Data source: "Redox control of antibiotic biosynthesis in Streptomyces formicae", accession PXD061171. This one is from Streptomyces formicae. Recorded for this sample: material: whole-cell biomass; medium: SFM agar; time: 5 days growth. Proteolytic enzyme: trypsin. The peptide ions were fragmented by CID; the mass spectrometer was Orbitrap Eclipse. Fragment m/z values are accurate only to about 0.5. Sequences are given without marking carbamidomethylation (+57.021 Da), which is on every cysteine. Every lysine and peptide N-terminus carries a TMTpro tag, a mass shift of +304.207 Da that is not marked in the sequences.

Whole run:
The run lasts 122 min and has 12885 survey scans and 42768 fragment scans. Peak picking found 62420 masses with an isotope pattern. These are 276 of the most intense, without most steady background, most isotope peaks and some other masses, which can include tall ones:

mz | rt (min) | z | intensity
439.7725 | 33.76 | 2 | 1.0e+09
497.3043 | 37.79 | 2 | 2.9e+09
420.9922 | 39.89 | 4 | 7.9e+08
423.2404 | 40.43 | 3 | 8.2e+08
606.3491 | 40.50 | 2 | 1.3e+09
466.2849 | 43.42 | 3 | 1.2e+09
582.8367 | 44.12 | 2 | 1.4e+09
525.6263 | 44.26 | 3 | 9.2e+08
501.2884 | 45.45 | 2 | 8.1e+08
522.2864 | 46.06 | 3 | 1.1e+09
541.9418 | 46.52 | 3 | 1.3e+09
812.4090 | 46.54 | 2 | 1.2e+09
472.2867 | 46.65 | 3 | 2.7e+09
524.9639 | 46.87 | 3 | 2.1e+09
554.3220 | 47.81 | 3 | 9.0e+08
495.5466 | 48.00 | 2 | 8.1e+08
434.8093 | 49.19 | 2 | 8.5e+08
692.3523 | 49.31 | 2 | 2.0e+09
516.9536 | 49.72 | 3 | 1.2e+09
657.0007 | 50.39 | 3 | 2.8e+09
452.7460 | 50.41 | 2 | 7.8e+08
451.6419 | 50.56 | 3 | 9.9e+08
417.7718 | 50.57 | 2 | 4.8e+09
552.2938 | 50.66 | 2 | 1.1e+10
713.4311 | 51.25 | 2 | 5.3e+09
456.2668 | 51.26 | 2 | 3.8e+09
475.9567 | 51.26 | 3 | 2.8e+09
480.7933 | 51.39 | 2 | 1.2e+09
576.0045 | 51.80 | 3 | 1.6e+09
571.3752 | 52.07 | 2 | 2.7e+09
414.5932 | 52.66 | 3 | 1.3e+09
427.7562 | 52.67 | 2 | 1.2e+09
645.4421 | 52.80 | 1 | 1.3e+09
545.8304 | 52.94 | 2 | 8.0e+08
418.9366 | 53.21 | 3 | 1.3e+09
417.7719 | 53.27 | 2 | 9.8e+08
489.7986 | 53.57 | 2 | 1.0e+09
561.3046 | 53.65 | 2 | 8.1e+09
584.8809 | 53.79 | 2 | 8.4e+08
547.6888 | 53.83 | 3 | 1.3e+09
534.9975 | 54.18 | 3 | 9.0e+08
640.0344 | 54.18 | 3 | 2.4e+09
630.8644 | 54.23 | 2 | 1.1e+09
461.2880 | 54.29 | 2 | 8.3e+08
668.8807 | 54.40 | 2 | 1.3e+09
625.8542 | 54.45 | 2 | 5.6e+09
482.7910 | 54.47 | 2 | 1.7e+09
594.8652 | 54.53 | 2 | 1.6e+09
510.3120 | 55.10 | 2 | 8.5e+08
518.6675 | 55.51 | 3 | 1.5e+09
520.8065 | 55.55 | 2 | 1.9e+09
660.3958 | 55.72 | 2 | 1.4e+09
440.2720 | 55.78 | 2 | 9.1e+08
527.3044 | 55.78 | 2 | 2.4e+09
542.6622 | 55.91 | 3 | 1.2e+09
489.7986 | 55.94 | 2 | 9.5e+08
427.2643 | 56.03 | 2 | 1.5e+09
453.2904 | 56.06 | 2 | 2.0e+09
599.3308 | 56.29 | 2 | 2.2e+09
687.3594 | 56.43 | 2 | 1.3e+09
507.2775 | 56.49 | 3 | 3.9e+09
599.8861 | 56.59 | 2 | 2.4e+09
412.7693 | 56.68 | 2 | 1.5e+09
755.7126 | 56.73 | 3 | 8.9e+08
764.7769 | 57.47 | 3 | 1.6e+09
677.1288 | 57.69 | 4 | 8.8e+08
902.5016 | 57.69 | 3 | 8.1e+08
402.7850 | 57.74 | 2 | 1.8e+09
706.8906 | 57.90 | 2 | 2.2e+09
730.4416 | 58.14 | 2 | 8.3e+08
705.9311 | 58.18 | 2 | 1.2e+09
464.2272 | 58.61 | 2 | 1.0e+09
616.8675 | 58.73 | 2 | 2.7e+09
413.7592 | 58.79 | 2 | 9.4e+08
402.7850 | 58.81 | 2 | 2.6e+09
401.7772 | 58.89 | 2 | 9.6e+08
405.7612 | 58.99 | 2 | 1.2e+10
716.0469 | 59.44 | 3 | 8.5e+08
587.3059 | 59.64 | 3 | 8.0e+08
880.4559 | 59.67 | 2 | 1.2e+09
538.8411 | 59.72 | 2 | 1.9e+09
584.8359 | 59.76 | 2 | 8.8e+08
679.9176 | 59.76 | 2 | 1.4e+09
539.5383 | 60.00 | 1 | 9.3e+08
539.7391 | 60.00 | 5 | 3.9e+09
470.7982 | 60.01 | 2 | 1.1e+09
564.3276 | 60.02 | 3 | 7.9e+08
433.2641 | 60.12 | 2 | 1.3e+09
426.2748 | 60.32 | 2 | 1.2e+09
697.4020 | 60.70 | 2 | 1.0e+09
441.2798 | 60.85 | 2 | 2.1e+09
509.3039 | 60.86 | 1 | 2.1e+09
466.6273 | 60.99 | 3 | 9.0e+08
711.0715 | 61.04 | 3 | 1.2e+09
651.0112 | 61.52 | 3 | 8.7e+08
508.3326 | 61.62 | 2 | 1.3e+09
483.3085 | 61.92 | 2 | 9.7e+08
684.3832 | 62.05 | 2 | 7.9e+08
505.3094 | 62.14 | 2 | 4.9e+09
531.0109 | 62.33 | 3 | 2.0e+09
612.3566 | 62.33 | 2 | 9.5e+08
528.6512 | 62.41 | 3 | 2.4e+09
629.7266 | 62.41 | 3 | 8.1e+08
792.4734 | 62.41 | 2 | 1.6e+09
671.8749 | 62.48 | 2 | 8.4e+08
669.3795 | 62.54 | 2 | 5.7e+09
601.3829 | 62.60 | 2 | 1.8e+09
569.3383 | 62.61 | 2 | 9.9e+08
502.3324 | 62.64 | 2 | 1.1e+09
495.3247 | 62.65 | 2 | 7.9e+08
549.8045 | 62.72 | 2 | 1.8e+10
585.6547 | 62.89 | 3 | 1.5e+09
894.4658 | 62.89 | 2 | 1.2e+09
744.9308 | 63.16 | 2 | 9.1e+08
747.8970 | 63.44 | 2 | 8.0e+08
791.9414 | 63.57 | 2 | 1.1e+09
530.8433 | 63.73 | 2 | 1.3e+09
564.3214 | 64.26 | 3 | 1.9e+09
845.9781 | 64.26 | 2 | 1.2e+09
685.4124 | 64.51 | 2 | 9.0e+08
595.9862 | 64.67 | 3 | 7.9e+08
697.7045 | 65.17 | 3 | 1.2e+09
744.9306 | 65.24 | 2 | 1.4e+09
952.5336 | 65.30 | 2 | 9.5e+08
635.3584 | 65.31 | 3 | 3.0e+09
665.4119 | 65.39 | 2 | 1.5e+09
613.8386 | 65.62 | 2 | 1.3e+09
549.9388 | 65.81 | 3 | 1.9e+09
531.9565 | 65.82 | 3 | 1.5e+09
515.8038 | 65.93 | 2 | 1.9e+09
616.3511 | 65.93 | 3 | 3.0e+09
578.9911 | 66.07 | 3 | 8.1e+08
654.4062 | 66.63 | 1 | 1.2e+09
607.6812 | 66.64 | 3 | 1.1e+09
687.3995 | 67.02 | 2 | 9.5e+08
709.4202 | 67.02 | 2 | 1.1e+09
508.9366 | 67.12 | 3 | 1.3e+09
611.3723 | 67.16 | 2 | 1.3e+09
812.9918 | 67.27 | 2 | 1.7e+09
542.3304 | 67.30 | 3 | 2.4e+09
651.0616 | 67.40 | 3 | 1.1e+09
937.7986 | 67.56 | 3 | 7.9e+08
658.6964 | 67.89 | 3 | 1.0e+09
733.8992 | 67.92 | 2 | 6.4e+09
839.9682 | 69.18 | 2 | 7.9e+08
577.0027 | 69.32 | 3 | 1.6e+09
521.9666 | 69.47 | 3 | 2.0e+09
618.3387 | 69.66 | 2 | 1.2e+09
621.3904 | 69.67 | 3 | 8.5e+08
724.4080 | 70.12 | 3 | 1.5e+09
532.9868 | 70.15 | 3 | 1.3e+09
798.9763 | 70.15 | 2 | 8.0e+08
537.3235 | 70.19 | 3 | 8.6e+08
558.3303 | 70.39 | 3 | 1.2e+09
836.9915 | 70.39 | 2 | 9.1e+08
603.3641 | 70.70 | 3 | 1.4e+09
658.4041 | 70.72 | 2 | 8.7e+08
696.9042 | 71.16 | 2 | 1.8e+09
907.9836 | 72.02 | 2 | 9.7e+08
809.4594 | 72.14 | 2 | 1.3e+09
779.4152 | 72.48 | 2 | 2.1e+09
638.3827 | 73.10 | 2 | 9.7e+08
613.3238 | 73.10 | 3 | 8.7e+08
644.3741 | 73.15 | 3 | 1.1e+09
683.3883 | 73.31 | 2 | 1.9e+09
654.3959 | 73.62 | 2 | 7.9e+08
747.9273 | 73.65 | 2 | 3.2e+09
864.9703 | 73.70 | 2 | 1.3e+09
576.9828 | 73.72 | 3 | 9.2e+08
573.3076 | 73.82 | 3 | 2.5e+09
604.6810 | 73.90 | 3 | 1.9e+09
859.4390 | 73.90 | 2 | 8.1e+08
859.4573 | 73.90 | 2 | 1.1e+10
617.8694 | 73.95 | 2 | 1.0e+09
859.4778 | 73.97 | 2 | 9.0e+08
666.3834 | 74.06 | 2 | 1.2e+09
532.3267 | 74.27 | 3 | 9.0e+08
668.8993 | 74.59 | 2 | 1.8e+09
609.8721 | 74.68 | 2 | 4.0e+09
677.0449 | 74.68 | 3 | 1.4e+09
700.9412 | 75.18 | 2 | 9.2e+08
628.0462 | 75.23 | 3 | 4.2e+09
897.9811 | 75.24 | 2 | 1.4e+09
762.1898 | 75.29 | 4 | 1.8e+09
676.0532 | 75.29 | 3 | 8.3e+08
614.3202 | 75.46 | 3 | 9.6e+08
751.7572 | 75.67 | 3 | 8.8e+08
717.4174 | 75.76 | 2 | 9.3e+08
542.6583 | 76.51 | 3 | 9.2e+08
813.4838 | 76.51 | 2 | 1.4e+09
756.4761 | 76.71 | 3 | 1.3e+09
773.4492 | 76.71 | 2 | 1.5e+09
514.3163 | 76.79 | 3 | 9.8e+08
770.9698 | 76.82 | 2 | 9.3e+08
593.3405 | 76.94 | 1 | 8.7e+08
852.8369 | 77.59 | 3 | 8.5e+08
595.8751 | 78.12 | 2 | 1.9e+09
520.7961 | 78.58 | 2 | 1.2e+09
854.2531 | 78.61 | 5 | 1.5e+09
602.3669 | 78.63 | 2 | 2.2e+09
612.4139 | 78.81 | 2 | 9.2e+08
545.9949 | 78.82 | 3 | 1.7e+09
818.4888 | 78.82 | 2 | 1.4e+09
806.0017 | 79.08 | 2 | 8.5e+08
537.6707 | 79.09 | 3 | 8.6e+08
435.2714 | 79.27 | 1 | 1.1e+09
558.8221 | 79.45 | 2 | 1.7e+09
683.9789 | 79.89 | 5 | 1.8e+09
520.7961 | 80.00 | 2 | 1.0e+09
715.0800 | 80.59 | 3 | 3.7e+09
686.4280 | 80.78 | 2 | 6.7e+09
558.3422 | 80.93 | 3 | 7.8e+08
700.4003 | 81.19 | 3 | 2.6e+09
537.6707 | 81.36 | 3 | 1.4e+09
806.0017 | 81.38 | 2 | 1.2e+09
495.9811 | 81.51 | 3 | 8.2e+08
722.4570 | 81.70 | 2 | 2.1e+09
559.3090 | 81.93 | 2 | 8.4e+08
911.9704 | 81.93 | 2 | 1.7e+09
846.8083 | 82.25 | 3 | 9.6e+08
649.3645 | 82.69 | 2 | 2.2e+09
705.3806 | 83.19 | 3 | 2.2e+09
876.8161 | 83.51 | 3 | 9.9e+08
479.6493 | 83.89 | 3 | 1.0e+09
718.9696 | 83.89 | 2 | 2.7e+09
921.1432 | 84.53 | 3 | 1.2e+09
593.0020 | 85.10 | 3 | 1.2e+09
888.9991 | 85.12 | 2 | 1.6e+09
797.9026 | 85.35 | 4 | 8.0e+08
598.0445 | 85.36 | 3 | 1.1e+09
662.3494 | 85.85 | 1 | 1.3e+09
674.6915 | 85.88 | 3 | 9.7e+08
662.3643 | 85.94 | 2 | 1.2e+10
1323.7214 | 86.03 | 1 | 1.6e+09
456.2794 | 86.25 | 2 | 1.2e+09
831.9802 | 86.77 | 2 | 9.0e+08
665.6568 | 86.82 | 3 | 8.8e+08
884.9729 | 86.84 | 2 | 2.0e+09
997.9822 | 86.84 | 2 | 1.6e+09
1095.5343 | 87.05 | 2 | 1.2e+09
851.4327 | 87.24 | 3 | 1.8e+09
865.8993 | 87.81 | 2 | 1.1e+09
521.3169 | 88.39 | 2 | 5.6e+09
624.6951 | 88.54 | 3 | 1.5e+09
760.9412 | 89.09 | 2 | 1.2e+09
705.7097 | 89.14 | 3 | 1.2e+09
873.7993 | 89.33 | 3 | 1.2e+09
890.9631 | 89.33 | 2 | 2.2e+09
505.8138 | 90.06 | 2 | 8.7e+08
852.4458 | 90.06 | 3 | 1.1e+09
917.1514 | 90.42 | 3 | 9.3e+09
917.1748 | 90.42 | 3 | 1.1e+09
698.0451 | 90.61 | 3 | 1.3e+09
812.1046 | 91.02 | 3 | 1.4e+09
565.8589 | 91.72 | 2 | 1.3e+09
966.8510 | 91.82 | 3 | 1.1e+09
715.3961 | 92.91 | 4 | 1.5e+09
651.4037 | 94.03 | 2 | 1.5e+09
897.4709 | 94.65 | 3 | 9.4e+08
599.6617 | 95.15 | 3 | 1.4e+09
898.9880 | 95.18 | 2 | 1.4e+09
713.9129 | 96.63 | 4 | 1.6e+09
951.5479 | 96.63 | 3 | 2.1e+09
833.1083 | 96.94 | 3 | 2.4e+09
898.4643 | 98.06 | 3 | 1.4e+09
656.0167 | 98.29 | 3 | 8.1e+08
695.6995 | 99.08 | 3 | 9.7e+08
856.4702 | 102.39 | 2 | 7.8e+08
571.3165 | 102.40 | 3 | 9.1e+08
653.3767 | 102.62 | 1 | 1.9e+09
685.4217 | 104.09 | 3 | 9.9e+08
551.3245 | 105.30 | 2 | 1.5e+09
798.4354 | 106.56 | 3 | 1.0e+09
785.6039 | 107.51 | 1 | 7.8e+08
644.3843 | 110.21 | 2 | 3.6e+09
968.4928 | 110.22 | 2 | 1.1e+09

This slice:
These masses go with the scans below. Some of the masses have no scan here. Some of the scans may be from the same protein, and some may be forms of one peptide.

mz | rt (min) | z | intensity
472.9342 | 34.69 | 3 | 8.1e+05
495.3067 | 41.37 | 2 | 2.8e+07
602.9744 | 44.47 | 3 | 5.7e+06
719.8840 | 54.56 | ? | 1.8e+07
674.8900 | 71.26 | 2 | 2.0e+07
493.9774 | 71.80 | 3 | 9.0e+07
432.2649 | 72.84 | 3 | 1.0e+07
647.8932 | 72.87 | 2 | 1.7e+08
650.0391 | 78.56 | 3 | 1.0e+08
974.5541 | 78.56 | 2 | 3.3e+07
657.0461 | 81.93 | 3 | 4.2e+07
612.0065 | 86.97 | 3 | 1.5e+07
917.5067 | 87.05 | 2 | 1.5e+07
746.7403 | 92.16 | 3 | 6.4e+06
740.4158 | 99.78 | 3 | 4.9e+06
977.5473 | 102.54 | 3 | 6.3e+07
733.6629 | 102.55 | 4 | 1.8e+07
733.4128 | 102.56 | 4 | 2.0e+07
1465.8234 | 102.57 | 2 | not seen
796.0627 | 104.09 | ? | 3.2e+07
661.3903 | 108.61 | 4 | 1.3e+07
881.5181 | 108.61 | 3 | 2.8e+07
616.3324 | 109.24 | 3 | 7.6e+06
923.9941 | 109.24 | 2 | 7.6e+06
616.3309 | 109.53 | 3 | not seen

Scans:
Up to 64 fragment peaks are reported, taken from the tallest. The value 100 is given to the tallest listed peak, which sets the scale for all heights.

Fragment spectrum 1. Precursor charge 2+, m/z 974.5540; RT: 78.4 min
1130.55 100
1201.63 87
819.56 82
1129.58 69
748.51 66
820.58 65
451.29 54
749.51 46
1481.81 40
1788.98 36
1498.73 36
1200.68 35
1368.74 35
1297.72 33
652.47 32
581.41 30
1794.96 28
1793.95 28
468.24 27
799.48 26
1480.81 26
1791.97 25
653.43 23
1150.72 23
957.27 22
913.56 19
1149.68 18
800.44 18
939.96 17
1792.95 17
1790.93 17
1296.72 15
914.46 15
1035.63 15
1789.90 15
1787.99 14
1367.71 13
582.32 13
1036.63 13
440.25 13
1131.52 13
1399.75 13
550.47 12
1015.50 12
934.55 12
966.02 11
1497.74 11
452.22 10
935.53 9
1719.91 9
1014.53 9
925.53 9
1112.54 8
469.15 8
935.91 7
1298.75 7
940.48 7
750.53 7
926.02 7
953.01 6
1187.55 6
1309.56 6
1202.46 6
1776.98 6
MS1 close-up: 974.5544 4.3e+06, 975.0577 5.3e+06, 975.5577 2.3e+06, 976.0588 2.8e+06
ID: YLAFNTDAPTVK, 0.99
Source protein: Putative lipoprotein oligopeptide binding protein (KY5_1458c, A0A291Q4Q0)
Peaks accounted for: 440.25 -> a1, 451.29 -> y1, 452.22 -> y1 isotope, 468.24 -> b1, 469.15 -> b1 isotope, 550.47 -> y2, 581.41 -> b2, 582.32 -> b2 isotope, 652.47 -> b3, 748.51 -> y4, 799.48 -> b4, 819.56 -> y5, 913.56 -> b5, 934.55 -> y6, 935.53 -> y6 isotope, 1014.53 -> b6, 1035.63 -> y7, 1112.54 -> b7-NH3, 1129.58 -> b7, 1149.68 -> y8, 1200.68 -> b8, 1296.72 -> y9, 1297.72 -> b9, 1298.75 -> b9 isotope, 1367.71 -> y10, 1480.81 -> y11, 1497.74 -> b11

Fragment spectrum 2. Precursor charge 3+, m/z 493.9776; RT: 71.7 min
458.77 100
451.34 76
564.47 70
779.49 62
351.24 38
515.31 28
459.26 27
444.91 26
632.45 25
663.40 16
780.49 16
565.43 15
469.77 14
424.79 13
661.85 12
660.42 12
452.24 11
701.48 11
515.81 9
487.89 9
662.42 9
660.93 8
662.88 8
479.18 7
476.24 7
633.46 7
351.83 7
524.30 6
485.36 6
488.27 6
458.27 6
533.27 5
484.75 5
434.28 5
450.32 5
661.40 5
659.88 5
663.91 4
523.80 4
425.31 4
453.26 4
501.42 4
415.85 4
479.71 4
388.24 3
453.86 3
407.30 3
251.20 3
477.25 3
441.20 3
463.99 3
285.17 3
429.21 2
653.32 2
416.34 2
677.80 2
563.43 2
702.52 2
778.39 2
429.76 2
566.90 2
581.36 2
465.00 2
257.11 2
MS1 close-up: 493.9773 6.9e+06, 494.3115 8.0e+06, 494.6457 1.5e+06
ID: EVVFHLK, 0.99
Source protein: Putative lipoprotein oligopeptide binding protein (KY5_1458c, A0A291Q4Q0)
Peaks accounted for: 351.24 -> y3(2+), 424.79 -> y4(2+), 451.34 -> y1, 452.24 -> y1 isotope, 458.77 -> b5(2+), 515.31 -> b6(2+) or b2-H2O, 533.27 -> b2, 564.47 -> y2, 565.43 -> y2 isotope, 632.45 -> b3, 633.46 -> b3 isotope, 701.48 -> y3, 702.52 -> y3 isotope, 779.49 -> b4, 780.49 -> b4 isotope

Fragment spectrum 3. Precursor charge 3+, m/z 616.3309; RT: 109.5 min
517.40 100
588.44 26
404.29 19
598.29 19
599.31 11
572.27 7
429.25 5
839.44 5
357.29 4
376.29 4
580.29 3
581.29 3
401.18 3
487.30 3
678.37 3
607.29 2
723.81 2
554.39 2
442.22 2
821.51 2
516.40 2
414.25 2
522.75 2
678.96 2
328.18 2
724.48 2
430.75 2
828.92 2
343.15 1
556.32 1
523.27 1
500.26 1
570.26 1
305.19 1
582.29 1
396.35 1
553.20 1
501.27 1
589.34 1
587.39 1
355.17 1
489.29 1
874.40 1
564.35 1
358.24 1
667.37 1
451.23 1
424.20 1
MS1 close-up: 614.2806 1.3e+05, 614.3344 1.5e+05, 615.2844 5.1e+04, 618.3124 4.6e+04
ID: DVVELLAECLPLGD, 0.60
Source protein: Dienelactone hydrolase family protein (KY5_2199c, A0A291Q6V8), if the peptide is right
Peaks accounted for: 401.18 -> y4, 723.81 -> b10(2+)

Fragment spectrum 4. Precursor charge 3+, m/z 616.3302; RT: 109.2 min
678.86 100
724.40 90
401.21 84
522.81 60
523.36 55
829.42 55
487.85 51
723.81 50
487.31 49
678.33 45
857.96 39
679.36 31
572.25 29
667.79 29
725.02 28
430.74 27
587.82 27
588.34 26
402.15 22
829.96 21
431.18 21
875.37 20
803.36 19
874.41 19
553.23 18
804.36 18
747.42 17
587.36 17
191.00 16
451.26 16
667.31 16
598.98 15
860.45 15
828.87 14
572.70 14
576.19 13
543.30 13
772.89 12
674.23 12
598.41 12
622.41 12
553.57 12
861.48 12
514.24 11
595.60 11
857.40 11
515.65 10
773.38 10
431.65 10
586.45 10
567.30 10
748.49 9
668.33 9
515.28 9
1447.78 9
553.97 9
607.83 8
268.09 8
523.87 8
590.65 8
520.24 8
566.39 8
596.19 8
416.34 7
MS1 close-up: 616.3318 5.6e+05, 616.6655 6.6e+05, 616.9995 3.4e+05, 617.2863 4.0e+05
ID: DVVELLAECLPLGD, 0.90
Source protein: Dienelactone hydrolase family protein (KY5_2199c, A0A291Q6V8)
Peaks accounted for: 191.00 -> y2, 401.21 -> y4, 402.15 -> y4 isotope, 487.31 -> b6(2+), 514.24 -> y5, 522.81 -> b7(2+), 587.82 -> b8(2+), 667.79 -> b9(2+), 674.23 -> y6, 723.81 -> b10(2+), 747.42 -> b4, 748.49 -> b4 isotope, 772.89 -> b11(2+), 803.36 -> y7, 829.42 -> b12(2+), 857.96 -> b13(2+), 860.45 -> b5, 874.41 -> y8

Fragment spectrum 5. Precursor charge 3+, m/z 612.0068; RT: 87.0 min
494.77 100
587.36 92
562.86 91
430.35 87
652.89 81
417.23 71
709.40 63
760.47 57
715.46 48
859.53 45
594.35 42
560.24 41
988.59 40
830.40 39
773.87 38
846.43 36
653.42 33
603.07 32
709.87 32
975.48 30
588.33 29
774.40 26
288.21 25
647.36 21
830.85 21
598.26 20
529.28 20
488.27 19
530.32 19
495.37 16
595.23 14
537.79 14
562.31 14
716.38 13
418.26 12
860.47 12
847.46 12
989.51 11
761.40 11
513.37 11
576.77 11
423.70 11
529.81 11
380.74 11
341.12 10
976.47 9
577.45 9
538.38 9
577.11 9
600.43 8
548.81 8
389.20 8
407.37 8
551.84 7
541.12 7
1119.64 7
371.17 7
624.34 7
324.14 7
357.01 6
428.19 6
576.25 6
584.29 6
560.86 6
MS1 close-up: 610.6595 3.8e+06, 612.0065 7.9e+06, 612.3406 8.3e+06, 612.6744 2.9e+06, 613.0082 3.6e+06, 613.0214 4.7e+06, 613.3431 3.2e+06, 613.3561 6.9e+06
ID: NIDLVEMQGLEIR, 0.99
Source protein: Putative lipoprotein oligopeptide binding protein (KY5_1458c, A0A291Q4Q0)
Peaks accounted for: 288.21 -> y2, 417.23 -> y3, 418.26 -> y3 isotope, 423.70 -> y7(2+), 488.27 -> y8(2+), 494.77 -> b6(2+), 530.32 -> y4, 537.79 -> y9(2+), 560.24 -> b7(2+), 587.36 -> y5, 588.33 -> y5 isotope, 594.35 -> y10(2+), 624.34 -> b8(2+), 647.36 -> b3, 652.89 -> b9(2+), 709.40 -> b10(2+), 715.46 -> y6, 716.38 -> y6 isotope, 760.47 -> b4, 761.40 -> b4 isotope, 773.87 -> b11(2+), 830.40 -> b12(2+), 846.43 -> y7, 847.46 -> y7 isotope, 859.53 -> b5, 860.47 -> b5 isotope, 975.48 -> y8, 976.47 -> y8 isotope, 988.59 -> b6, 989.51 -> b6 isotope, 1119.64 -> b7

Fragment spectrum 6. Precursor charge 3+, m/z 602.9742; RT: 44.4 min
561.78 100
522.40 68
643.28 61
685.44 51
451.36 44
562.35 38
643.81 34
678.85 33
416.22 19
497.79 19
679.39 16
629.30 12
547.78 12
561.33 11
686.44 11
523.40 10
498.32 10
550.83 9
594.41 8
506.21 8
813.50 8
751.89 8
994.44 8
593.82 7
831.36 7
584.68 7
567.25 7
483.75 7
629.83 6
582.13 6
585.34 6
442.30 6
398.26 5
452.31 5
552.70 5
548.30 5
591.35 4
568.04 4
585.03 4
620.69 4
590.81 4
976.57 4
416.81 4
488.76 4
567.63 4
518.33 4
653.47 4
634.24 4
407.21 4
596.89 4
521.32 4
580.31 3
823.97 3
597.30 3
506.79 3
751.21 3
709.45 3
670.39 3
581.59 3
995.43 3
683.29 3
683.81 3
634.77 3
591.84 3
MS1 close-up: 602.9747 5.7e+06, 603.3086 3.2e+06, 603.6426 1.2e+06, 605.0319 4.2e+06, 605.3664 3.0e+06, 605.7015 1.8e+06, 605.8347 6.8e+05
ID: HGCGDYQYAK, 0.99
Source protein: Putative secreted protein (KY5_2628, A0A291Q807)
Peaks accounted for: 416.22 -> b5(2+), 442.30 -> b1, 451.36 -> y1, 452.31 -> y1 isotope, 497.79 -> b6(2+), 522.40 -> y2, 523.40 -> y2 isotope, 561.78 -> b7(2+), 643.28 -> b8(2+), 678.85 -> b9(2+), 685.44 -> y3, 686.44 -> y3 isotope, 813.50 -> y4, 831.36 -> b5, 976.57 -> y5, 994.44 -> b6, 995.43 -> b6 isotope

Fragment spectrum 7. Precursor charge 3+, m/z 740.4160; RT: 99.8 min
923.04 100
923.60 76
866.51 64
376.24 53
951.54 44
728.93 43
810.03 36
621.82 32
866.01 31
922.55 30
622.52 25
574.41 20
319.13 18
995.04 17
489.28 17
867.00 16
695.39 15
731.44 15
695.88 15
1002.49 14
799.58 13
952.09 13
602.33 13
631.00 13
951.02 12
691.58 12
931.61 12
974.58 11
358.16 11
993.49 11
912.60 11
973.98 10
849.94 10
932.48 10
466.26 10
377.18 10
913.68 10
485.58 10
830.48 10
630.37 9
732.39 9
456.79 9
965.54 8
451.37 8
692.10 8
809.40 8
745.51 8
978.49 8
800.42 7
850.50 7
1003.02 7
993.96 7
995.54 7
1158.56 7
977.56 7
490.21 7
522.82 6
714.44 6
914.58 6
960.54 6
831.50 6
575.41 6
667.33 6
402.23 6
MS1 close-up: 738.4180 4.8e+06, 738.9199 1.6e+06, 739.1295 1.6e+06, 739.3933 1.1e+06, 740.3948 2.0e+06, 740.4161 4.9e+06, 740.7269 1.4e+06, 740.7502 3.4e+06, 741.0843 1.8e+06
ID: VVAPGAIGSDAFVELLGSGR, 0.99
Source protein: Polyketide beta-ketoacyl synthase (KY5_6669c, A0A291QJI6)
Peaks accounted for: 319.13 -> y3, 358.16 -> y4-H2O, 376.24 -> y4, 377.18 -> y4 isotope, 489.28 -> y5, 490.21 -> y5 isotope, 574.41 -> b3, 575.41 -> b3 isotope, 602.33 -> y6, 621.82 -> b11(2+), 695.39 -> b12(2+), 714.44 -> y7-NH3, 731.44 -> y7, 732.39 -> y7 isotope, 799.58 -> b6, 809.40 -> b14(2+), 830.48 -> y8, 831.50 -> y8 isotope, 849.94 -> y18-H2O(2+), 866.01 -> b15(2+), 912.60 -> b7, 922.55 -> b16(2+), 951.02 -> b17(2+), 960.54 -> y9-NH3, 977.56 -> y9, 995.04 -> b18(2+)

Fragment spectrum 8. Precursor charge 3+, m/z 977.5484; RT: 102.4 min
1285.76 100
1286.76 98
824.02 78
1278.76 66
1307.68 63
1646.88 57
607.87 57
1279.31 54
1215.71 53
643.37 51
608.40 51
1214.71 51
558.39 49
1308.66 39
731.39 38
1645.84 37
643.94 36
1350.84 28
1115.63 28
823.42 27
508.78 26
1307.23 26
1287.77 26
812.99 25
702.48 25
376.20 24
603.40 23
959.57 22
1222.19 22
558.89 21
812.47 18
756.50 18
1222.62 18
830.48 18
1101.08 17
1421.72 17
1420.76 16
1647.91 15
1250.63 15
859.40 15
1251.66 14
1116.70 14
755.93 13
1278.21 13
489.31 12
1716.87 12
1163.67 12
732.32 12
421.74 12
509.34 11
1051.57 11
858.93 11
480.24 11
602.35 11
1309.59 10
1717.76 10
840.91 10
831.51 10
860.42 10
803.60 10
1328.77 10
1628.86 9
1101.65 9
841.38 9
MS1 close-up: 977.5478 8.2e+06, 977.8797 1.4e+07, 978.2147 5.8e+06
Against scan 7, this peptide measures about 711.40 Da heavier. Shared peaks include that scan's y4, y5, y6, y7 and y8. Shifted by that mass, divided by the ion's charge: scan 7's b3 to 1285.76 (b11 here), b12(2+) to 1051.57 (b20(2+) here), b16(2+) to 1278.21 (b24(2+) here).
ID: QVAVTGVGVVAPGAIGSDAFVELLGSGR, 0.99
Source protein: Polyketide beta-ketoacyl synthase (KY5_6669c, A0A291QJI6)
Peaks accounted for: 376.20 -> y4, 489.31 -> y5, 508.78 -> b8(2+), 558.39 -> b9(2+), 602.35 -> y6, 603.40 -> b3, 607.87 -> b10(2+), 643.37 -> b11(2+), 702.48 -> b4, 731.39 -> y7, 732.32 -> y7 isotope, 755.93 -> b14(2+), 803.60 -> b15-H2O(2+) or b5, 812.99 -> b15(2+), 823.42 -> y17(2+), 830.48 -> y8, 831.51 -> y8 isotope, 840.91 -> b16(2+), 859.40 -> y18(2+), 959.57 -> b7, 1051.57 -> b20(2+), 1101.08 -> b21(2+), 1115.63 -> b9, 1116.70 -> b9 isotope, 1163.67 -> y11, 1214.71 -> b10, 1250.63 -> y12, 1251.66 -> y12 isotope, 1278.21 -> b24(2+), 1285.76 -> b11, 1286.76 -> b11 isotope, 1307.23 -> b25(2+), 1307.68 -> y13, 1308.66 -> y13 isotope, 1420.76 -> y14, 1645.84 -> y17, 1716.87 -> y18, 1717.76 -> y18 isotope

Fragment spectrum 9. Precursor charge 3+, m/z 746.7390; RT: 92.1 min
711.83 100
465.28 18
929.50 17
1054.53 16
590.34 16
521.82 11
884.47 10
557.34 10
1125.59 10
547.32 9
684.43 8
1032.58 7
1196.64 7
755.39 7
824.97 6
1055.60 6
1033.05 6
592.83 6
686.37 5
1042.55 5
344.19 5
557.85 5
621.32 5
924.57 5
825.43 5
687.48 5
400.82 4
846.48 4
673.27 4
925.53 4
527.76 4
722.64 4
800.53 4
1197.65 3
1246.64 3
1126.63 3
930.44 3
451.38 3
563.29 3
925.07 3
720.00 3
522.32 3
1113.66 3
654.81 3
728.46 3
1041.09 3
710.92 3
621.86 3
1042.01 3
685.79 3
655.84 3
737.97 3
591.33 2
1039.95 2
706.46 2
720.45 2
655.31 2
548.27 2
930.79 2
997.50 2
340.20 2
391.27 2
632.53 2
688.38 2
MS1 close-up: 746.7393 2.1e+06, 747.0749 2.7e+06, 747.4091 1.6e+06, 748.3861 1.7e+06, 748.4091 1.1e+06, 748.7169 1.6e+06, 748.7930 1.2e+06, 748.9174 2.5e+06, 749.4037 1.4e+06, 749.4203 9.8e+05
ID: AVDPLEIAAGLEAHGVTDR, 0.99
Source protein: Integral membrane protein (KY5_5287, A0A291QFT5)
Peaks accounted for: 391.27 -> y3, 465.28 -> b6(2+), 521.82 -> b7(2+), 527.76 -> y10(2+), 547.32 -> y5, 548.27 -> y5 isotope, 557.34 -> b8(2+), 563.29 -> y11(2+), 590.34 -> b3, 591.33 -> b3 isotope, 592.83 -> b9(2+), 655.31 -> y13(2+), 684.43 -> y6, 711.83 -> y14-NH3(2+), 720.00 -> y14(2+), 755.39 -> y7, 800.53 -> b5, 824.97 -> y16(2+), 846.48 -> b14(2+), 884.47 -> y8, 924.57 -> b16(2+), 929.50 -> b6, 930.44 -> b6 isotope, 997.50 -> y9, 1032.58 -> b18(2+), 1042.55 -> b7, 1054.53 -> y10, 1055.60 -> y10 isotope, 1113.66 -> b8, 1125.59 -> y11, 1126.63 -> y11 isotope, 1196.64 -> y12, 1197.65 -> y12 isotope

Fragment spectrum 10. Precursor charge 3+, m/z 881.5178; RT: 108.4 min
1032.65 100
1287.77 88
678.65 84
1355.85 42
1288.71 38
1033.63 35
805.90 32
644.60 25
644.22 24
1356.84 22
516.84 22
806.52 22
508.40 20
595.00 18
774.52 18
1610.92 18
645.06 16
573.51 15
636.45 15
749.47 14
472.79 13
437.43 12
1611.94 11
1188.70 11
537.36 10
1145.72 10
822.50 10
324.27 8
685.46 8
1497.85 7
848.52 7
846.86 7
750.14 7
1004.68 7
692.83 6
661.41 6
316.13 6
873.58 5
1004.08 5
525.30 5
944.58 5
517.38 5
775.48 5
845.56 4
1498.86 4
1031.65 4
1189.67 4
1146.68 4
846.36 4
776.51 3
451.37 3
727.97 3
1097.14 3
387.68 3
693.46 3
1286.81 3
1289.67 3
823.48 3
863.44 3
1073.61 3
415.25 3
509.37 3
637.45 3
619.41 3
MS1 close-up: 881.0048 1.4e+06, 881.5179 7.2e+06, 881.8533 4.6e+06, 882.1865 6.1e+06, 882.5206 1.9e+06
ID: IQDLVAEDVPILPLWQGK, 0.99
Source protein: Putative lipoprotein oligopeptide binding protein (KY5_1458c, A0A291Q4Q0)
Peaks accounted for: 437.43 -> b5(2+), 451.37 -> y1, 472.79 -> b6(2+), 508.40 -> y2, 509.37 -> y2 isotope, 516.84 -> y6(2+), 537.36 -> b7(2+), 573.51 -> y7(2+), 595.00 -> b8(2+), 619.41 -> y3-NH3, 636.45 -> y3, 637.45 -> y3 isotope, 644.60 -> b9(2+), 661.41 -> b3, 678.65 -> y9(2+), 727.97 -> y10(2+), 749.47 -> b11(2+), 774.52 -> b4, 775.48 -> b4 isotope, 805.90 -> b12(2+), 822.50 -> y4, 823.48 -> y4 isotope, 873.58 -> b5, 944.58 -> b6, 1004.08 -> b15(2+), 1032.65 -> y6, 1033.63 -> y6 isotope, 1073.61 -> b7, 1145.72 -> y7, 1146.68 -> y7 isotope, 1188.70 -> b8, 1189.67 -> b8 isotope, 1287.77 -> b9, 1288.71 -> b9 isotope, 1355.85 -> y9, 1356.84 -> y9 isotope, 1497.85 -> b11, 1498.86 -> b11 isotope, 1610.92 -> b12, 1611.94 -> b12 isotope

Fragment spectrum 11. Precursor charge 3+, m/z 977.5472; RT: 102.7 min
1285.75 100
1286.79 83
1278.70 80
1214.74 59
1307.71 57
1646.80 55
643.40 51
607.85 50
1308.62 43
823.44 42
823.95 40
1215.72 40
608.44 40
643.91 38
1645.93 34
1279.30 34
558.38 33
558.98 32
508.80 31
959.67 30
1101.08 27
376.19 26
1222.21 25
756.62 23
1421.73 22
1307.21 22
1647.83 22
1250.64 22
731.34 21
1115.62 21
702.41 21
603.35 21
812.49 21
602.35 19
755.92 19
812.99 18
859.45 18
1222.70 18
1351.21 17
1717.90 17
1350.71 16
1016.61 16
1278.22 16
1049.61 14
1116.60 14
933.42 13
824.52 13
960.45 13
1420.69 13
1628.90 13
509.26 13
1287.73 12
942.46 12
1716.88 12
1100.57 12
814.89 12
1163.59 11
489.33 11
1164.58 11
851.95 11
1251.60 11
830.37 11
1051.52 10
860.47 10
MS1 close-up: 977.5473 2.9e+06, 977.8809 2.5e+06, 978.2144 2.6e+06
The same precursor as scan 8 and at about the same time. Recurring here: that scan's y8, y11, y12, y13, y14, y17, y17(2+) and y18.
ID: QVAVTGVGVVAPGAIGSDAFVELLGSGR, 0.99
Source protein: Polyketide beta-ketoacyl synthase (KY5_6669c, A0A291QJI6)
Peaks accounted for: 376.19 -> y4, 489.33 -> y5, 508.80 -> b8(2+), 558.38 -> b9(2+), 602.35 -> y6, 603.35 -> b3, 607.85 -> b10(2+), 643.40 -> b11(2+), 731.34 -> y7, 755.92 -> b14(2+), 812.99 -> b15(2+), 823.44 -> y17(2+), 830.37 -> y8, 942.46 -> b18(2+) or b7-NH3, 959.67 -> b7, 1016.61 -> b8, 1051.52 -> b20(2+), 1101.08 -> b21(2+), 1163.59 -> y11, 1214.74 -> b10, 1215.72 -> b10 isotope, 1250.64 -> y12, 1251.60 -> y12 isotope, 1278.70 -> b24(2+), 1285.75 -> b11, 1286.79 -> b11 isotope, 1307.21 -> b25(2+), 1307.71 -> y13, 1308.62 -> y13 isotope, 1350.71 -> b26(2+), 1420.69 -> y14, 1645.93 -> y17, 1716.88 -> y18

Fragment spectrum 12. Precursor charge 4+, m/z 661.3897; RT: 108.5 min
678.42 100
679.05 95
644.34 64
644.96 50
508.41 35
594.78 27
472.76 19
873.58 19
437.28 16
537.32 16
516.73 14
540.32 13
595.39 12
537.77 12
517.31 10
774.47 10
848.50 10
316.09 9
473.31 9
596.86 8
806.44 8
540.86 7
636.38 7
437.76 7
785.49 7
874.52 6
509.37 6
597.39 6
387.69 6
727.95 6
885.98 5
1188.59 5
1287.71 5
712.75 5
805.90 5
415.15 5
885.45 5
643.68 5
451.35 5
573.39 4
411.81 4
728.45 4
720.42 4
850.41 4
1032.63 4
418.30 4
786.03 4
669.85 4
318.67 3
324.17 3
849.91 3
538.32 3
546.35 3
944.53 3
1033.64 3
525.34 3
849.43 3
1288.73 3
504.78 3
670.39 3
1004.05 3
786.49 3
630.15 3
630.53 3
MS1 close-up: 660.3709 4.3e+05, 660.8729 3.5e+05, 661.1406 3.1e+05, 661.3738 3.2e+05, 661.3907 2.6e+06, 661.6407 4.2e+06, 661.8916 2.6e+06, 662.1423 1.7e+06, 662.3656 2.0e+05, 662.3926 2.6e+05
Same neutral mass as scan 10, at another charge and at about the same time. The peaks in common include scan 10's b15(2+), y1, y2, y3, y6, y6(2+), y9(2+) and y10(2+).
ID: IQDLVAEDVPILPLWQGK, 0.99
Source protein: Putative lipoprotein oligopeptide binding protein (KY5_1458c, A0A291Q4Q0)
Peaks accounted for: 418.30 -> b1, 437.28 -> b5(2+), 451.35 -> y1, 472.76 -> b6(2+), 508.41 -> y2, 509.37 -> y2 isotope, 516.73 -> y6(2+), 537.32 -> b7(2+), 546.35 -> b2, 594.78 -> b8(2+), 636.38 -> y3, 644.34 -> b9(2+), 678.42 -> y9(2+), 727.95 -> y10(2+), 774.47 -> b4, 785.49 -> y11(2+), 849.91 -> y12(2+), 873.58 -> b5, 874.52 -> b5 isotope, 885.45 -> y13(2+), 944.53 -> b6, 1004.05 -> b15(2+), 1032.63 -> y6, 1033.64 -> y6 isotope, 1188.59 -> b8, 1287.71 -> b9, 1288.73 -> b9 isotope

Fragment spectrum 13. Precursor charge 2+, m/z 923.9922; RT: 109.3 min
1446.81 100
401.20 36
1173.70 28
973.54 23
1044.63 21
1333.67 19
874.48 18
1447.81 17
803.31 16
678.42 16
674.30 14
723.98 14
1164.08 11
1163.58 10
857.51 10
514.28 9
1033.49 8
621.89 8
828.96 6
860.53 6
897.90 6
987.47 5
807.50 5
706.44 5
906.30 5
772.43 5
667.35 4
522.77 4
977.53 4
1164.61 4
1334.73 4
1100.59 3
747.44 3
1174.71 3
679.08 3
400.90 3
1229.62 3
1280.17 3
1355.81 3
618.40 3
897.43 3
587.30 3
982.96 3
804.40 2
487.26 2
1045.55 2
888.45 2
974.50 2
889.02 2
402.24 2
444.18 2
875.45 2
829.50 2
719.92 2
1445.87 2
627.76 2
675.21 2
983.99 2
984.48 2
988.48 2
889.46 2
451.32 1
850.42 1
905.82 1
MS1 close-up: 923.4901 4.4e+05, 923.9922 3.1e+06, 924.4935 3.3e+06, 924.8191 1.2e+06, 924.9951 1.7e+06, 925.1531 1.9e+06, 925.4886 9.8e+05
Same neutral mass as scan 4, at another charge and at about the same time. The peaks in common include scan 4's b4, b5, y4, y5, y6, y7 and y8.
ID: DVVELLAECLPLGD, 0.99
Source protein: Dienelactone hydrolase family protein (KY5_2199c, A0A291Q6V8)
Peaks accounted for: 401.20 -> y4, 402.24 -> y4 isotope, 514.28 -> y5, 618.40 -> b3, 674.30 -> y6, 675.21 -> y6 isotope, 747.44 -> b4, 803.31 -> y7, 804.40 -> y7 isotope, 860.53 -> b5, 874.48 -> y8, 875.45 -> y8 isotope, 973.54 -> b6, 974.50 -> b6 isotope, 987.47 -> y9, 988.48 -> y9 isotope, 1044.63 -> b7, 1045.55 -> b7 isotope, 1100.59 -> y10, 1173.70 -> b8, 1174.71 -> b8 isotope, 1229.62 -> y11, 1333.67 -> b9, 1334.73 -> b9 isotope, 1446.81 -> b10, 1447.81 -> b10 isotope

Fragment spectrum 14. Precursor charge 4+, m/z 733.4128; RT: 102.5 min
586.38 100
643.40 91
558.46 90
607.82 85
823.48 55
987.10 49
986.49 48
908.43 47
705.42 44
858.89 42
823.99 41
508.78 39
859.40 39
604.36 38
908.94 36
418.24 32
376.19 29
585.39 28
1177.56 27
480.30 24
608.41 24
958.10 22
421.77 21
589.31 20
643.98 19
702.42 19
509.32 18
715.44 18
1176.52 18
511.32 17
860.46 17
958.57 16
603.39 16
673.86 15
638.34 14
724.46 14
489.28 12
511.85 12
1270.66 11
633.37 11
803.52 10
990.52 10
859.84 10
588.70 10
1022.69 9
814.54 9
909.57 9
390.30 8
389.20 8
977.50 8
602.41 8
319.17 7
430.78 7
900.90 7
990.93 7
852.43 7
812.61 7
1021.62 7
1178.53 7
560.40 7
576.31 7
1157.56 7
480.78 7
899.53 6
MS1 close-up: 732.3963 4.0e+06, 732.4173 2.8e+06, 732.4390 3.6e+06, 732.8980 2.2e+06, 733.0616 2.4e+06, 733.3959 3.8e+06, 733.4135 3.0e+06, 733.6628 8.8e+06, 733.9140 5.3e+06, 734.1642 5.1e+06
The same neutral mass as scan 8, at another charge and at about the same time. Shared peaks include that scan's b3, b4, y4, y5, y6 and y17(2+).
ID: QVAVTGVGVVAPGAIGSDAFVELLGSGR, 0.99
Source protein: Polyketide beta-ketoacyl synthase (KY5_6669c, A0A291QJI6)
Peaks accounted for: 319.17 -> y3, 376.19 -> y4, 430.78 -> b6(2+), 489.28 -> y5, 585.39 -> b3-H2O or y6-NH3, 586.38 -> b3-NH3, 602.41 -> y6, 603.39 -> b3, 702.42 -> b4, 803.52 -> b5, 814.54 -> y17-H2O(2+), 823.48 -> y17(2+), 858.89 -> y18(2+), 899.53 -> y19-H2O(2+), 908.43 -> y19(2+), 958.10 -> y20(2+), 986.49 -> y21(2+)

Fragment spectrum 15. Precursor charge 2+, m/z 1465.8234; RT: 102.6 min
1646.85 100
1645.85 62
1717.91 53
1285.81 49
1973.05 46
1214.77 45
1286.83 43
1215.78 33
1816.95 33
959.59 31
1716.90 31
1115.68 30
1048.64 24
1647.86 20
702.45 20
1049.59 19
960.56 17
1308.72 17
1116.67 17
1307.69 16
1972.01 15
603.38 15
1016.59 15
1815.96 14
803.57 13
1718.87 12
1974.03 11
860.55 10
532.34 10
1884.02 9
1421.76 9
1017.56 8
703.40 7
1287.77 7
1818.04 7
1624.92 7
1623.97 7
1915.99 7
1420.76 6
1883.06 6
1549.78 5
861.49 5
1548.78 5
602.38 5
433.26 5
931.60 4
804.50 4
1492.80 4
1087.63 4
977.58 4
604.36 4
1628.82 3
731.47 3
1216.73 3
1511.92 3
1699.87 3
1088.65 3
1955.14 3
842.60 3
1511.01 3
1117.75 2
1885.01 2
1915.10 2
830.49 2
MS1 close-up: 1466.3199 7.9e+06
Same neutral mass as scan 8, in a different charge state and at about the same time. Shared peaks include that scan's b11, y6, y7, y8, y13, y14, y17 and y18.
ID: QVAVTGVGVVAPGAIGSDAFVELLGSGR, 0.99
Source protein: Polyketide beta-ketoacyl synthase (KY5_6669c, A0A291QJI6)
Peaks accounted for: 433.26 -> b1, 532.34 -> b2, 602.38 -> y6, 603.38 -> b3, 604.36 -> b3 isotope, 702.45 -> b4, 703.40 -> b4 isotope, 731.47 -> y7, 803.57 -> b5, 804.50 -> b5 isotope, 830.49 -> y8, 842.60 -> b6-H2O, 860.55 -> b6, 861.49 -> b6 isotope, 931.60 -> a7, 959.59 -> b7, 977.58 -> y9, 1016.59 -> b8, 1017.56 -> b8 isotope, 1048.64 -> y10, 1049.59 -> y10 isotope, 1087.63 -> a9, 1115.68 -> b9, 1116.67 -> b9 isotope, 1214.77 -> b10, 1215.78 -> b10 isotope, 1285.81 -> b11, 1286.83 -> b11 isotope, 1307.69 -> y13, 1420.76 -> y14, 1421.76 -> b13-H2O, 1492.80 -> b14-H2O, 1511.01 -> b14, 1511.92 -> b14 isotope, 1548.78 -> y16, 1549.78 -> y16 isotope, 1623.97 -> b15, 1624.92 -> b15 isotope, 1628.82 -> y17-NH3, 1645.85 -> y17, 1699.87 -> y18-NH3, 1716.90 -> y18, 1815.96 -> y19, 1883.06 -> b18, 1915.10 -> y20, 1955.14 -> y21-NH3, 1972.01 -> y21

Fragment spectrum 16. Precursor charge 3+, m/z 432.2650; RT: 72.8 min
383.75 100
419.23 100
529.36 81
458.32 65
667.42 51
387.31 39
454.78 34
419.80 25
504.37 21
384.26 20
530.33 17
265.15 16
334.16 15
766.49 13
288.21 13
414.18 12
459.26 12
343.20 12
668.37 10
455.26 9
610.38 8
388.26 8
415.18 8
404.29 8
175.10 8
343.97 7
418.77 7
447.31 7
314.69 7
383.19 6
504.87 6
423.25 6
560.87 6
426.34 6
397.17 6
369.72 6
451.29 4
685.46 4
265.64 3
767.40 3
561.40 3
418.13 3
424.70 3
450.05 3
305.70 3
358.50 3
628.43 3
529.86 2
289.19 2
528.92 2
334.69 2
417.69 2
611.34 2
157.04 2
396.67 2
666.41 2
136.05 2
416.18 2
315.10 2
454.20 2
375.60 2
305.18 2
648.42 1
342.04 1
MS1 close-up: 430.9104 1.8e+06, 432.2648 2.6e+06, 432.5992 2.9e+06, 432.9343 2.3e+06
ID: AAYGVAAVLR, 0.99
Source protein: Succinyl-CoA synthetase, alpha subunit-related enzyme (KY5_0446, A0A291Q1U9)
Peaks accounted for: 136.05 -> immonium Y, 175.10 -> y1, 265.15 -> y5(2+), 288.21 -> y2, 314.69 -> y6(2+), 343.20 -> y7(2+), 383.75 -> b5(2+), 387.31 -> y3, 388.26 -> y3 isotope, 419.23 -> b6(2+) or a2, 424.70 -> y8(2+), 447.31 -> b2, 454.78 -> b7(2+), 458.32 -> y4, 459.26 -> y4 isotope, 504.37 -> b8(2+), 529.36 -> y5, 560.87 -> b9(2+), 610.38 -> b3, 611.34 -> b3 isotope, 628.43 -> y6, 667.42 -> b4, 668.37 -> b4 isotope, 685.46 -> y7, 766.49 -> b5, 767.40 -> b5 isotope

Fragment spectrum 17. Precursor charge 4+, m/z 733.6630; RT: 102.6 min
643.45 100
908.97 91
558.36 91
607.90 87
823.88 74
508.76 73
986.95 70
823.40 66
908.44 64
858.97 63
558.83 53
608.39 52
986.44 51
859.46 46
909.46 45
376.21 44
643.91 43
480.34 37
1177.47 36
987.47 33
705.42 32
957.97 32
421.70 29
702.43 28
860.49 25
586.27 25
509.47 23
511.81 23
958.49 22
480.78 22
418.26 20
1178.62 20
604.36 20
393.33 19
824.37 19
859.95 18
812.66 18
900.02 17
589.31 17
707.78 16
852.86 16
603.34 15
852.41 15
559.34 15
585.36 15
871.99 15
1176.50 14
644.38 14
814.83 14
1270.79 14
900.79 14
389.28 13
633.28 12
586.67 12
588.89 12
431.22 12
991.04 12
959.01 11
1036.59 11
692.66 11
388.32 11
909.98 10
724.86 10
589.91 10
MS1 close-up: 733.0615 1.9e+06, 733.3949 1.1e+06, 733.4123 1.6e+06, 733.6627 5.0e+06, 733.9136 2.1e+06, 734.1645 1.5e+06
ID: QVAVTGVGVVAPGAIGSDAFVELLGSGR picked at isotope +1, 0.90
Source protein: Polyketide beta-ketoacyl synthase (KY5_6669c, A0A291QJI6)
Peaks accounted for: 376.21 -> y4, 585.36 -> b3-H2O or y6-NH3, 586.27 -> b3-NH3, 603.34 -> b3, 702.43 -> b4, 812.66 -> b15(2+), 823.88 -> y17(2+), 858.97 -> y18(2+), 908.97 -> y19(2+), 957.97 -> y20(2+), 986.95 -> y21(2+)

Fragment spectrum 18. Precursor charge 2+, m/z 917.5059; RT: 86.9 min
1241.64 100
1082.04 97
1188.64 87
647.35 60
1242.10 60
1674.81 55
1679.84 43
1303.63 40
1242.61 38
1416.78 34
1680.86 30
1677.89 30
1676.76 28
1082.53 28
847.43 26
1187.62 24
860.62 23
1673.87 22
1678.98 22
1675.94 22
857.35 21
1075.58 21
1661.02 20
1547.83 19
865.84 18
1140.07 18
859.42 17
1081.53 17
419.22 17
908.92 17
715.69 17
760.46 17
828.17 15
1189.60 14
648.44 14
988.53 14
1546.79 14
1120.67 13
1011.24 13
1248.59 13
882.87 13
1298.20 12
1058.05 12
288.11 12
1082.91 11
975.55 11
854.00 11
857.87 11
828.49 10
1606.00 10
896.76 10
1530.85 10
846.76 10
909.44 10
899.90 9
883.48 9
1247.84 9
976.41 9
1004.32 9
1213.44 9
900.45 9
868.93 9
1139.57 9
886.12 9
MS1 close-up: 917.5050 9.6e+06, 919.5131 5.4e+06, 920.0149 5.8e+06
Same neutral mass as scan 5, in a different charge state and at about the same time. Shared peaks include scan 5's b3, b4, b5, b6, y2 and y8.
ID: NIDLVEMQGLEIR, 0.90
Source protein: Putative lipoprotein oligopeptide binding protein (KY5_1458c, A0A291Q4Q0)
Peaks accounted for: 288.11 -> y2, 419.22 -> b1, 647.35 -> b3, 648.44 -> b3 isotope, 760.46 -> b4, 828.49 -> y7-H2O, 859.42 -> b5, 975.55 -> y8, 988.53 -> b6, 1187.62 -> y10, 1247.84 -> b8, 1546.79 -> b11

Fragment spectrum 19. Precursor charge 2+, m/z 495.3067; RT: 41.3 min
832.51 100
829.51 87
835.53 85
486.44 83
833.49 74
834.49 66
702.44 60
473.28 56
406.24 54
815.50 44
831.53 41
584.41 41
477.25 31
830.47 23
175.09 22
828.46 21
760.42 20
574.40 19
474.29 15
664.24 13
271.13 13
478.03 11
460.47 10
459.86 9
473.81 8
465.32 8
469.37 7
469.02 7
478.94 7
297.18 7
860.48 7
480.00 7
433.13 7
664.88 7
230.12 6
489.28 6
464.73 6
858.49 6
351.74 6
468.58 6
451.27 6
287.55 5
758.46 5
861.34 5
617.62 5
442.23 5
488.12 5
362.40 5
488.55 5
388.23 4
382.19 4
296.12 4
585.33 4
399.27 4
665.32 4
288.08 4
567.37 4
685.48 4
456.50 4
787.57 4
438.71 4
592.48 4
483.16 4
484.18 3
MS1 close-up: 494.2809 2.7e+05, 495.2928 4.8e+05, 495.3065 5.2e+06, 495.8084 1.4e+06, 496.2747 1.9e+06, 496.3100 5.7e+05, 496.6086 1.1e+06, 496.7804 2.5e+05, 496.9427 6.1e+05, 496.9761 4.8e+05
ID: TAPAGIR, 0.50
Source protein: Transcriptional regulatory protein (J4032_07520, A0ABY3WFQ9), if the peptide is right
Peaks accounted for: 175.09 -> y1, 271.13 -> y2-NH3, 399.27 -> y4-NH3, 406.24 -> b1, 477.25 -> b2, 486.44 -> prec-H2O(2+), 567.37 -> y6-NH3, 574.40 -> b3, 584.41 -> y6, 585.33 -> y6 isotope, 702.44 -> b5, 815.50 -> b6

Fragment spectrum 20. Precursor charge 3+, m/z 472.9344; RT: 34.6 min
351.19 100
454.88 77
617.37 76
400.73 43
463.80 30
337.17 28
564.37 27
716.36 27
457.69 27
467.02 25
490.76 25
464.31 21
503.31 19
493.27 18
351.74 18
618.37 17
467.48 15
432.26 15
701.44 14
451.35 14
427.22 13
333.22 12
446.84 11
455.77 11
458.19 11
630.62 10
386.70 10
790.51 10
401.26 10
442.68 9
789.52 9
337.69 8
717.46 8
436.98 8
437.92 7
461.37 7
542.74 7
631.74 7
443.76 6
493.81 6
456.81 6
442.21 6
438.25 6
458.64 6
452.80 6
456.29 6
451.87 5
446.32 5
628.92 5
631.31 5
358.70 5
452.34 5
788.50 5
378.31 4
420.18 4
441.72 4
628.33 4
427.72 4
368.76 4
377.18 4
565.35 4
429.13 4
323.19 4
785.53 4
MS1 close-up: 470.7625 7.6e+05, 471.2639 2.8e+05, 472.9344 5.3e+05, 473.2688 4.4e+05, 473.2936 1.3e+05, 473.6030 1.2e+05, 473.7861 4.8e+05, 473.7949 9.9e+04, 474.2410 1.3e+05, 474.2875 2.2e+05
ID: TTGHVNAVTGR, 0.99
Source protein: Small ribosomal subunit biogenesis GTPase RsgA (rsgA, A0A291QFY2)
Peaks accounted for: 333.22 -> y3, 351.19 -> b4(2+), 358.70 -> y7(2+), 378.31 -> a1, 400.73 -> b5(2+), 427.22 -> y8(2+), 432.26 -> y4, 457.69 -> b6(2+), 467.02 -> prec-H2O(3+), 493.27 -> b7(2+), 503.31 -> y5, 564.37 -> b3, 565.35 -> b3 isotope, 617.37 -> y6, 618.37 -> y6 isotope, 701.44 -> b4, 716.36 -> y7, 717.46 -> y7 isotope

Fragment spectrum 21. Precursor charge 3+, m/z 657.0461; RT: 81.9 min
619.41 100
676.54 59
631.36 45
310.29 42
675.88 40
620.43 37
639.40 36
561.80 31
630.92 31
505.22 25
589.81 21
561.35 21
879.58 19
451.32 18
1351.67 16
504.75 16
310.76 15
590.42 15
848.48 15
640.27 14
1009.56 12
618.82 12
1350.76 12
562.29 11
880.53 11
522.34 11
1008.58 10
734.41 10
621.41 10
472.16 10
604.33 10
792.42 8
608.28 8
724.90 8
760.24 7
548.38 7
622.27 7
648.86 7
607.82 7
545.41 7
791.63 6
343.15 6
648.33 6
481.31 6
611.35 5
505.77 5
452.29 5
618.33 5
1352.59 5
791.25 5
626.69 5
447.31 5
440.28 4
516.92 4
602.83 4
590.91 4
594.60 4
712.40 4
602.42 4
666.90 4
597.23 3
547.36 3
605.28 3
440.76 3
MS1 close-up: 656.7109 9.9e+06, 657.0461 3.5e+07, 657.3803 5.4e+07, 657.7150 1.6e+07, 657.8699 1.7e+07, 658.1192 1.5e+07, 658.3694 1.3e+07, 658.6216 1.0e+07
ID: SMPNLGIWFPAK, 0.95
Source protein: 2-aminoethylphosphonate ABC transporter substrate-binding protein (J4032_31245, A0ABY3WRS5)
Peaks accounted for: 310.29 -> y3(2+), 451.32 -> y1, 452.29 -> y1 isotope, 505.22 -> b2-H2O or y2-NH3, 522.34 -> y2, 561.80 -> y7(2+), 618.82 -> y8(2+), 619.41 -> y3, 675.88 -> b9(2+) or y9(2+), 734.41 -> b4, 1350.76 -> b9

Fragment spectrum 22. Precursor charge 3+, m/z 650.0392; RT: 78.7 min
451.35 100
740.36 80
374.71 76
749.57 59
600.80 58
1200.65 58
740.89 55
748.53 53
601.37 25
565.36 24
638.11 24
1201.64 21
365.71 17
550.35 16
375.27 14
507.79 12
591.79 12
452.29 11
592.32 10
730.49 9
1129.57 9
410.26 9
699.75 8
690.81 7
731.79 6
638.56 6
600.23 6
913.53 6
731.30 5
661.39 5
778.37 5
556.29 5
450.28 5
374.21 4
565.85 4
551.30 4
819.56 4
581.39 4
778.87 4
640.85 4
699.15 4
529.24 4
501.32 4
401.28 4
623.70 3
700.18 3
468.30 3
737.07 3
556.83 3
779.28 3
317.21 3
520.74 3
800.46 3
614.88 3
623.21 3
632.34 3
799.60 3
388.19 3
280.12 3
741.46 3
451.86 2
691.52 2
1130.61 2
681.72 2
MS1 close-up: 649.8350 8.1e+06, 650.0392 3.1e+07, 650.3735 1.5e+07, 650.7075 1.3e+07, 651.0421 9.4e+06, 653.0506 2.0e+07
The same neutral mass as scan 1, at another charge and at about the same time. Shared peaks include scan 1's b4, b5, b7, b8, y1, y2, y4 and y5.
ID: YLAFNTDAPTVK, 0.99
Source protein: Putative lipoprotein oligopeptide binding protein (KY5_1458c, A0A291Q4Q0)
Peaks accounted for: 374.71 -> y4(2+), 410.26 -> y5(2+), 451.35 -> y1, 468.30 -> b1, 507.79 -> b6(2+), 550.35 -> y2, 551.30 -> y2 isotope, 556.29 -> b7-H2O(2+), 565.36 -> b7(2+), 581.39 -> b2, 591.79 -> b8-H2O(2+), 600.80 -> b8(2+), 730.49 -> y4-H2O, 731.30 -> y4-H2O isotope, 740.89 -> y11(2+), 748.53 -> y4, 749.57 -> b11(2+), 799.60 -> b4, 819.56 -> y5, 913.53 -> b5, 1129.57 -> b7, 1130.61 -> b7 isotope, 1200.65 -> b8, 1201.64 -> b8 isotope

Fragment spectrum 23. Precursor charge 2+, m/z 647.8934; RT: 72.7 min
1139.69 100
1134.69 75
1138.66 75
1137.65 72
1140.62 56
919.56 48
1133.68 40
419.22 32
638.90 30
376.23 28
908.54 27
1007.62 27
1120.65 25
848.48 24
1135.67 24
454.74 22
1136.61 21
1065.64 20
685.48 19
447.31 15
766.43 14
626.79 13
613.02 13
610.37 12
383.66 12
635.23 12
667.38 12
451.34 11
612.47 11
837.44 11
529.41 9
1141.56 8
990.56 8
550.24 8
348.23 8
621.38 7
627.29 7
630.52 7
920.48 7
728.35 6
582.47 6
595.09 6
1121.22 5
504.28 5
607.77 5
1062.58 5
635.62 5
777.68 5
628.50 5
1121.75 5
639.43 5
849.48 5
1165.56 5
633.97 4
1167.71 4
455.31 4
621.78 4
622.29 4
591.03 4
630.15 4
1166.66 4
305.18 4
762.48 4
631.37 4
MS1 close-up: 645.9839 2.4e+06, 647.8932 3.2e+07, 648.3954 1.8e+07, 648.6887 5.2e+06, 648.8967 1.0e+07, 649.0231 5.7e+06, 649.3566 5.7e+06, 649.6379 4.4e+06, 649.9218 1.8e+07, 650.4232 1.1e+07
Same neutral mass as scan 16, in a different charge state and at about the same time. The peaks in common include that scan's b2, b3, b4, b5, y5 and y7.
ID: AAYGVAAVLR, 0.99
Source protein: Succinyl-CoA synthetase, alpha subunit-related enzyme (KY5_0446, A0A291Q1U9)
Peaks accounted for: 348.23 -> a1, 376.23 -> b1, 419.22 -> a2, 447.31 -> b2, 529.41 -> y5, 582.47 -> a3, 610.37 -> b3, 638.90 -> prec-H2O(2+), 667.38 -> b4, 685.48 -> y7, 766.43 -> b5, 837.44 -> b6, 848.48 -> y8, 849.48 -> y8 isotope, 908.54 -> b7, 919.56 -> y9, 920.48 -> y9 isotope, 1007.62 -> b8, 1120.65 -> b9

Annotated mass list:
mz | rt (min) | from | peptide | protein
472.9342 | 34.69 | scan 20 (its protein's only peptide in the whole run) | TTGHVNAVTGR | rsgA (rests on one peptide)
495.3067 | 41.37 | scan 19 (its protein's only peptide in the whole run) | TAPAGIR (uncertain) | Transcriptional regulatory protein (A0ABY3WFQ9), if the peptide is right (rests on one peptide)
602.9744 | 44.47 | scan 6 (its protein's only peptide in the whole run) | HGCGDYQYAK | Putative secreted protein (A0A291Q807) (rests on one peptide)
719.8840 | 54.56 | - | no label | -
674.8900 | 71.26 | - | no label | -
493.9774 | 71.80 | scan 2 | EVVFHLK | Putative lipoprotein oligopeptide binding protein (A0A291Q4Q0)
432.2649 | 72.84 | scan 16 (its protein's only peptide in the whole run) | AAYGVAAVLR | Succinyl-CoA synthetase, alpha subunit-related enzyme (A0A291Q1U9) (rests on one peptide)
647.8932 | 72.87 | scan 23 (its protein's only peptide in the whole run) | AAYGVAAVLR | Succinyl-CoA synthetase, alpha subunit-related enzyme (A0A291Q1U9) (rests on one peptide)
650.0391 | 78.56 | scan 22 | YLAFNTDAPTVK | Putative lipoprotein oligopeptide binding protein (A0A291Q4Q0)
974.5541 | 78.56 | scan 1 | YLAFNTDAPTVK | Putative lipoprotein oligopeptide binding protein (A0A291Q4Q0)
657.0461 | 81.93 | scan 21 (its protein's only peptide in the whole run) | SMPNLGIWFPAK | 2-aminoethylphosphonate ABC transporter substrate-binding protein (A0ABY3WRS5) (rests on one peptide)
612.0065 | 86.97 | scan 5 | NIDLVEMQGLEIR | Putative lipoprotein oligopeptide binding protein (A0A291Q4Q0)
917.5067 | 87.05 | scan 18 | NIDLVEMQGLEIR | Putative lipoprotein oligopeptide binding protein (A0A291Q4Q0)
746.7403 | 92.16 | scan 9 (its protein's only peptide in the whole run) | AVDPLEIAAGLEAHGVTDR | Integral membrane protein (A0A291QFT5) (rests on one peptide)
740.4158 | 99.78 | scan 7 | VVAPGAIGSDAFVELLGSGR | Polyketide beta-ketoacyl synthase (A0A291QJI6)
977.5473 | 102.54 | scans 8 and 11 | QVAVTGVGVVAPGAIGSDAFVELLGSGR | Polyketide beta-ketoacyl synthase (A0A291QJI6)
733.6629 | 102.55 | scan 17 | QVAVTGVGVVAPGAIGSDAFVELLGSGR picked at isotope +1 | Polyketide beta-ketoacyl synthase (A0A291QJI6)
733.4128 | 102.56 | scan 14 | QVAVTGVGVVAPGAIGSDAFVELLGSGR | Polyketide beta-ketoacyl synthase (A0A291QJI6)
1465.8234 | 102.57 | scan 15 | QVAVTGVGVVAPGAIGSDAFVELLGSGR | Polyketide beta-ketoacyl synthase (A0A291QJI6)
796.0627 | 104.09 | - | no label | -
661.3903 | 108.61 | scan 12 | IQDLVAEDVPILPLWQGK | Putative lipoprotein oligopeptide binding protein (A0A291Q4Q0)
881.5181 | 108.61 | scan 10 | IQDLVAEDVPILPLWQGK | Putative lipoprotein oligopeptide binding protein (A0A291Q4Q0)
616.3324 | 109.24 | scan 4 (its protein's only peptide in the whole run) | DVVELLAECLPLGD | Dienelactone hydrolase family protein (A0A291Q6V8) (rests on one peptide)
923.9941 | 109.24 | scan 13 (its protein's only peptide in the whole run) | DVVELLAECLPLGD | Dienelactone hydrolase family protein (A0A291Q6V8) (rests on one peptide)
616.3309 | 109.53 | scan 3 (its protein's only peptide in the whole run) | DVVELLAECLPLGD (uncertain) | Dienelactone hydrolase family protein (A0A291Q6V8), if the peptide is right (rests on one peptide)

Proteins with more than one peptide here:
- Scans 1, 2, 5, 10, 12, 18 and 22: 4 peptides of Putative lipoprotein oligopeptide binding protein (KY5_1458c, A0A291Q4Q0). These scans cover residues 157-163, 278-302 and 485-502 of its 535 residues.
- Scans 7, 8, 11, 14, 15 and 17: 2 peptides of Polyketide beta-ketoacyl synthase (KY5_6669c, A0A291QJI6). These scans cover residues 4-31 of its 420 residues.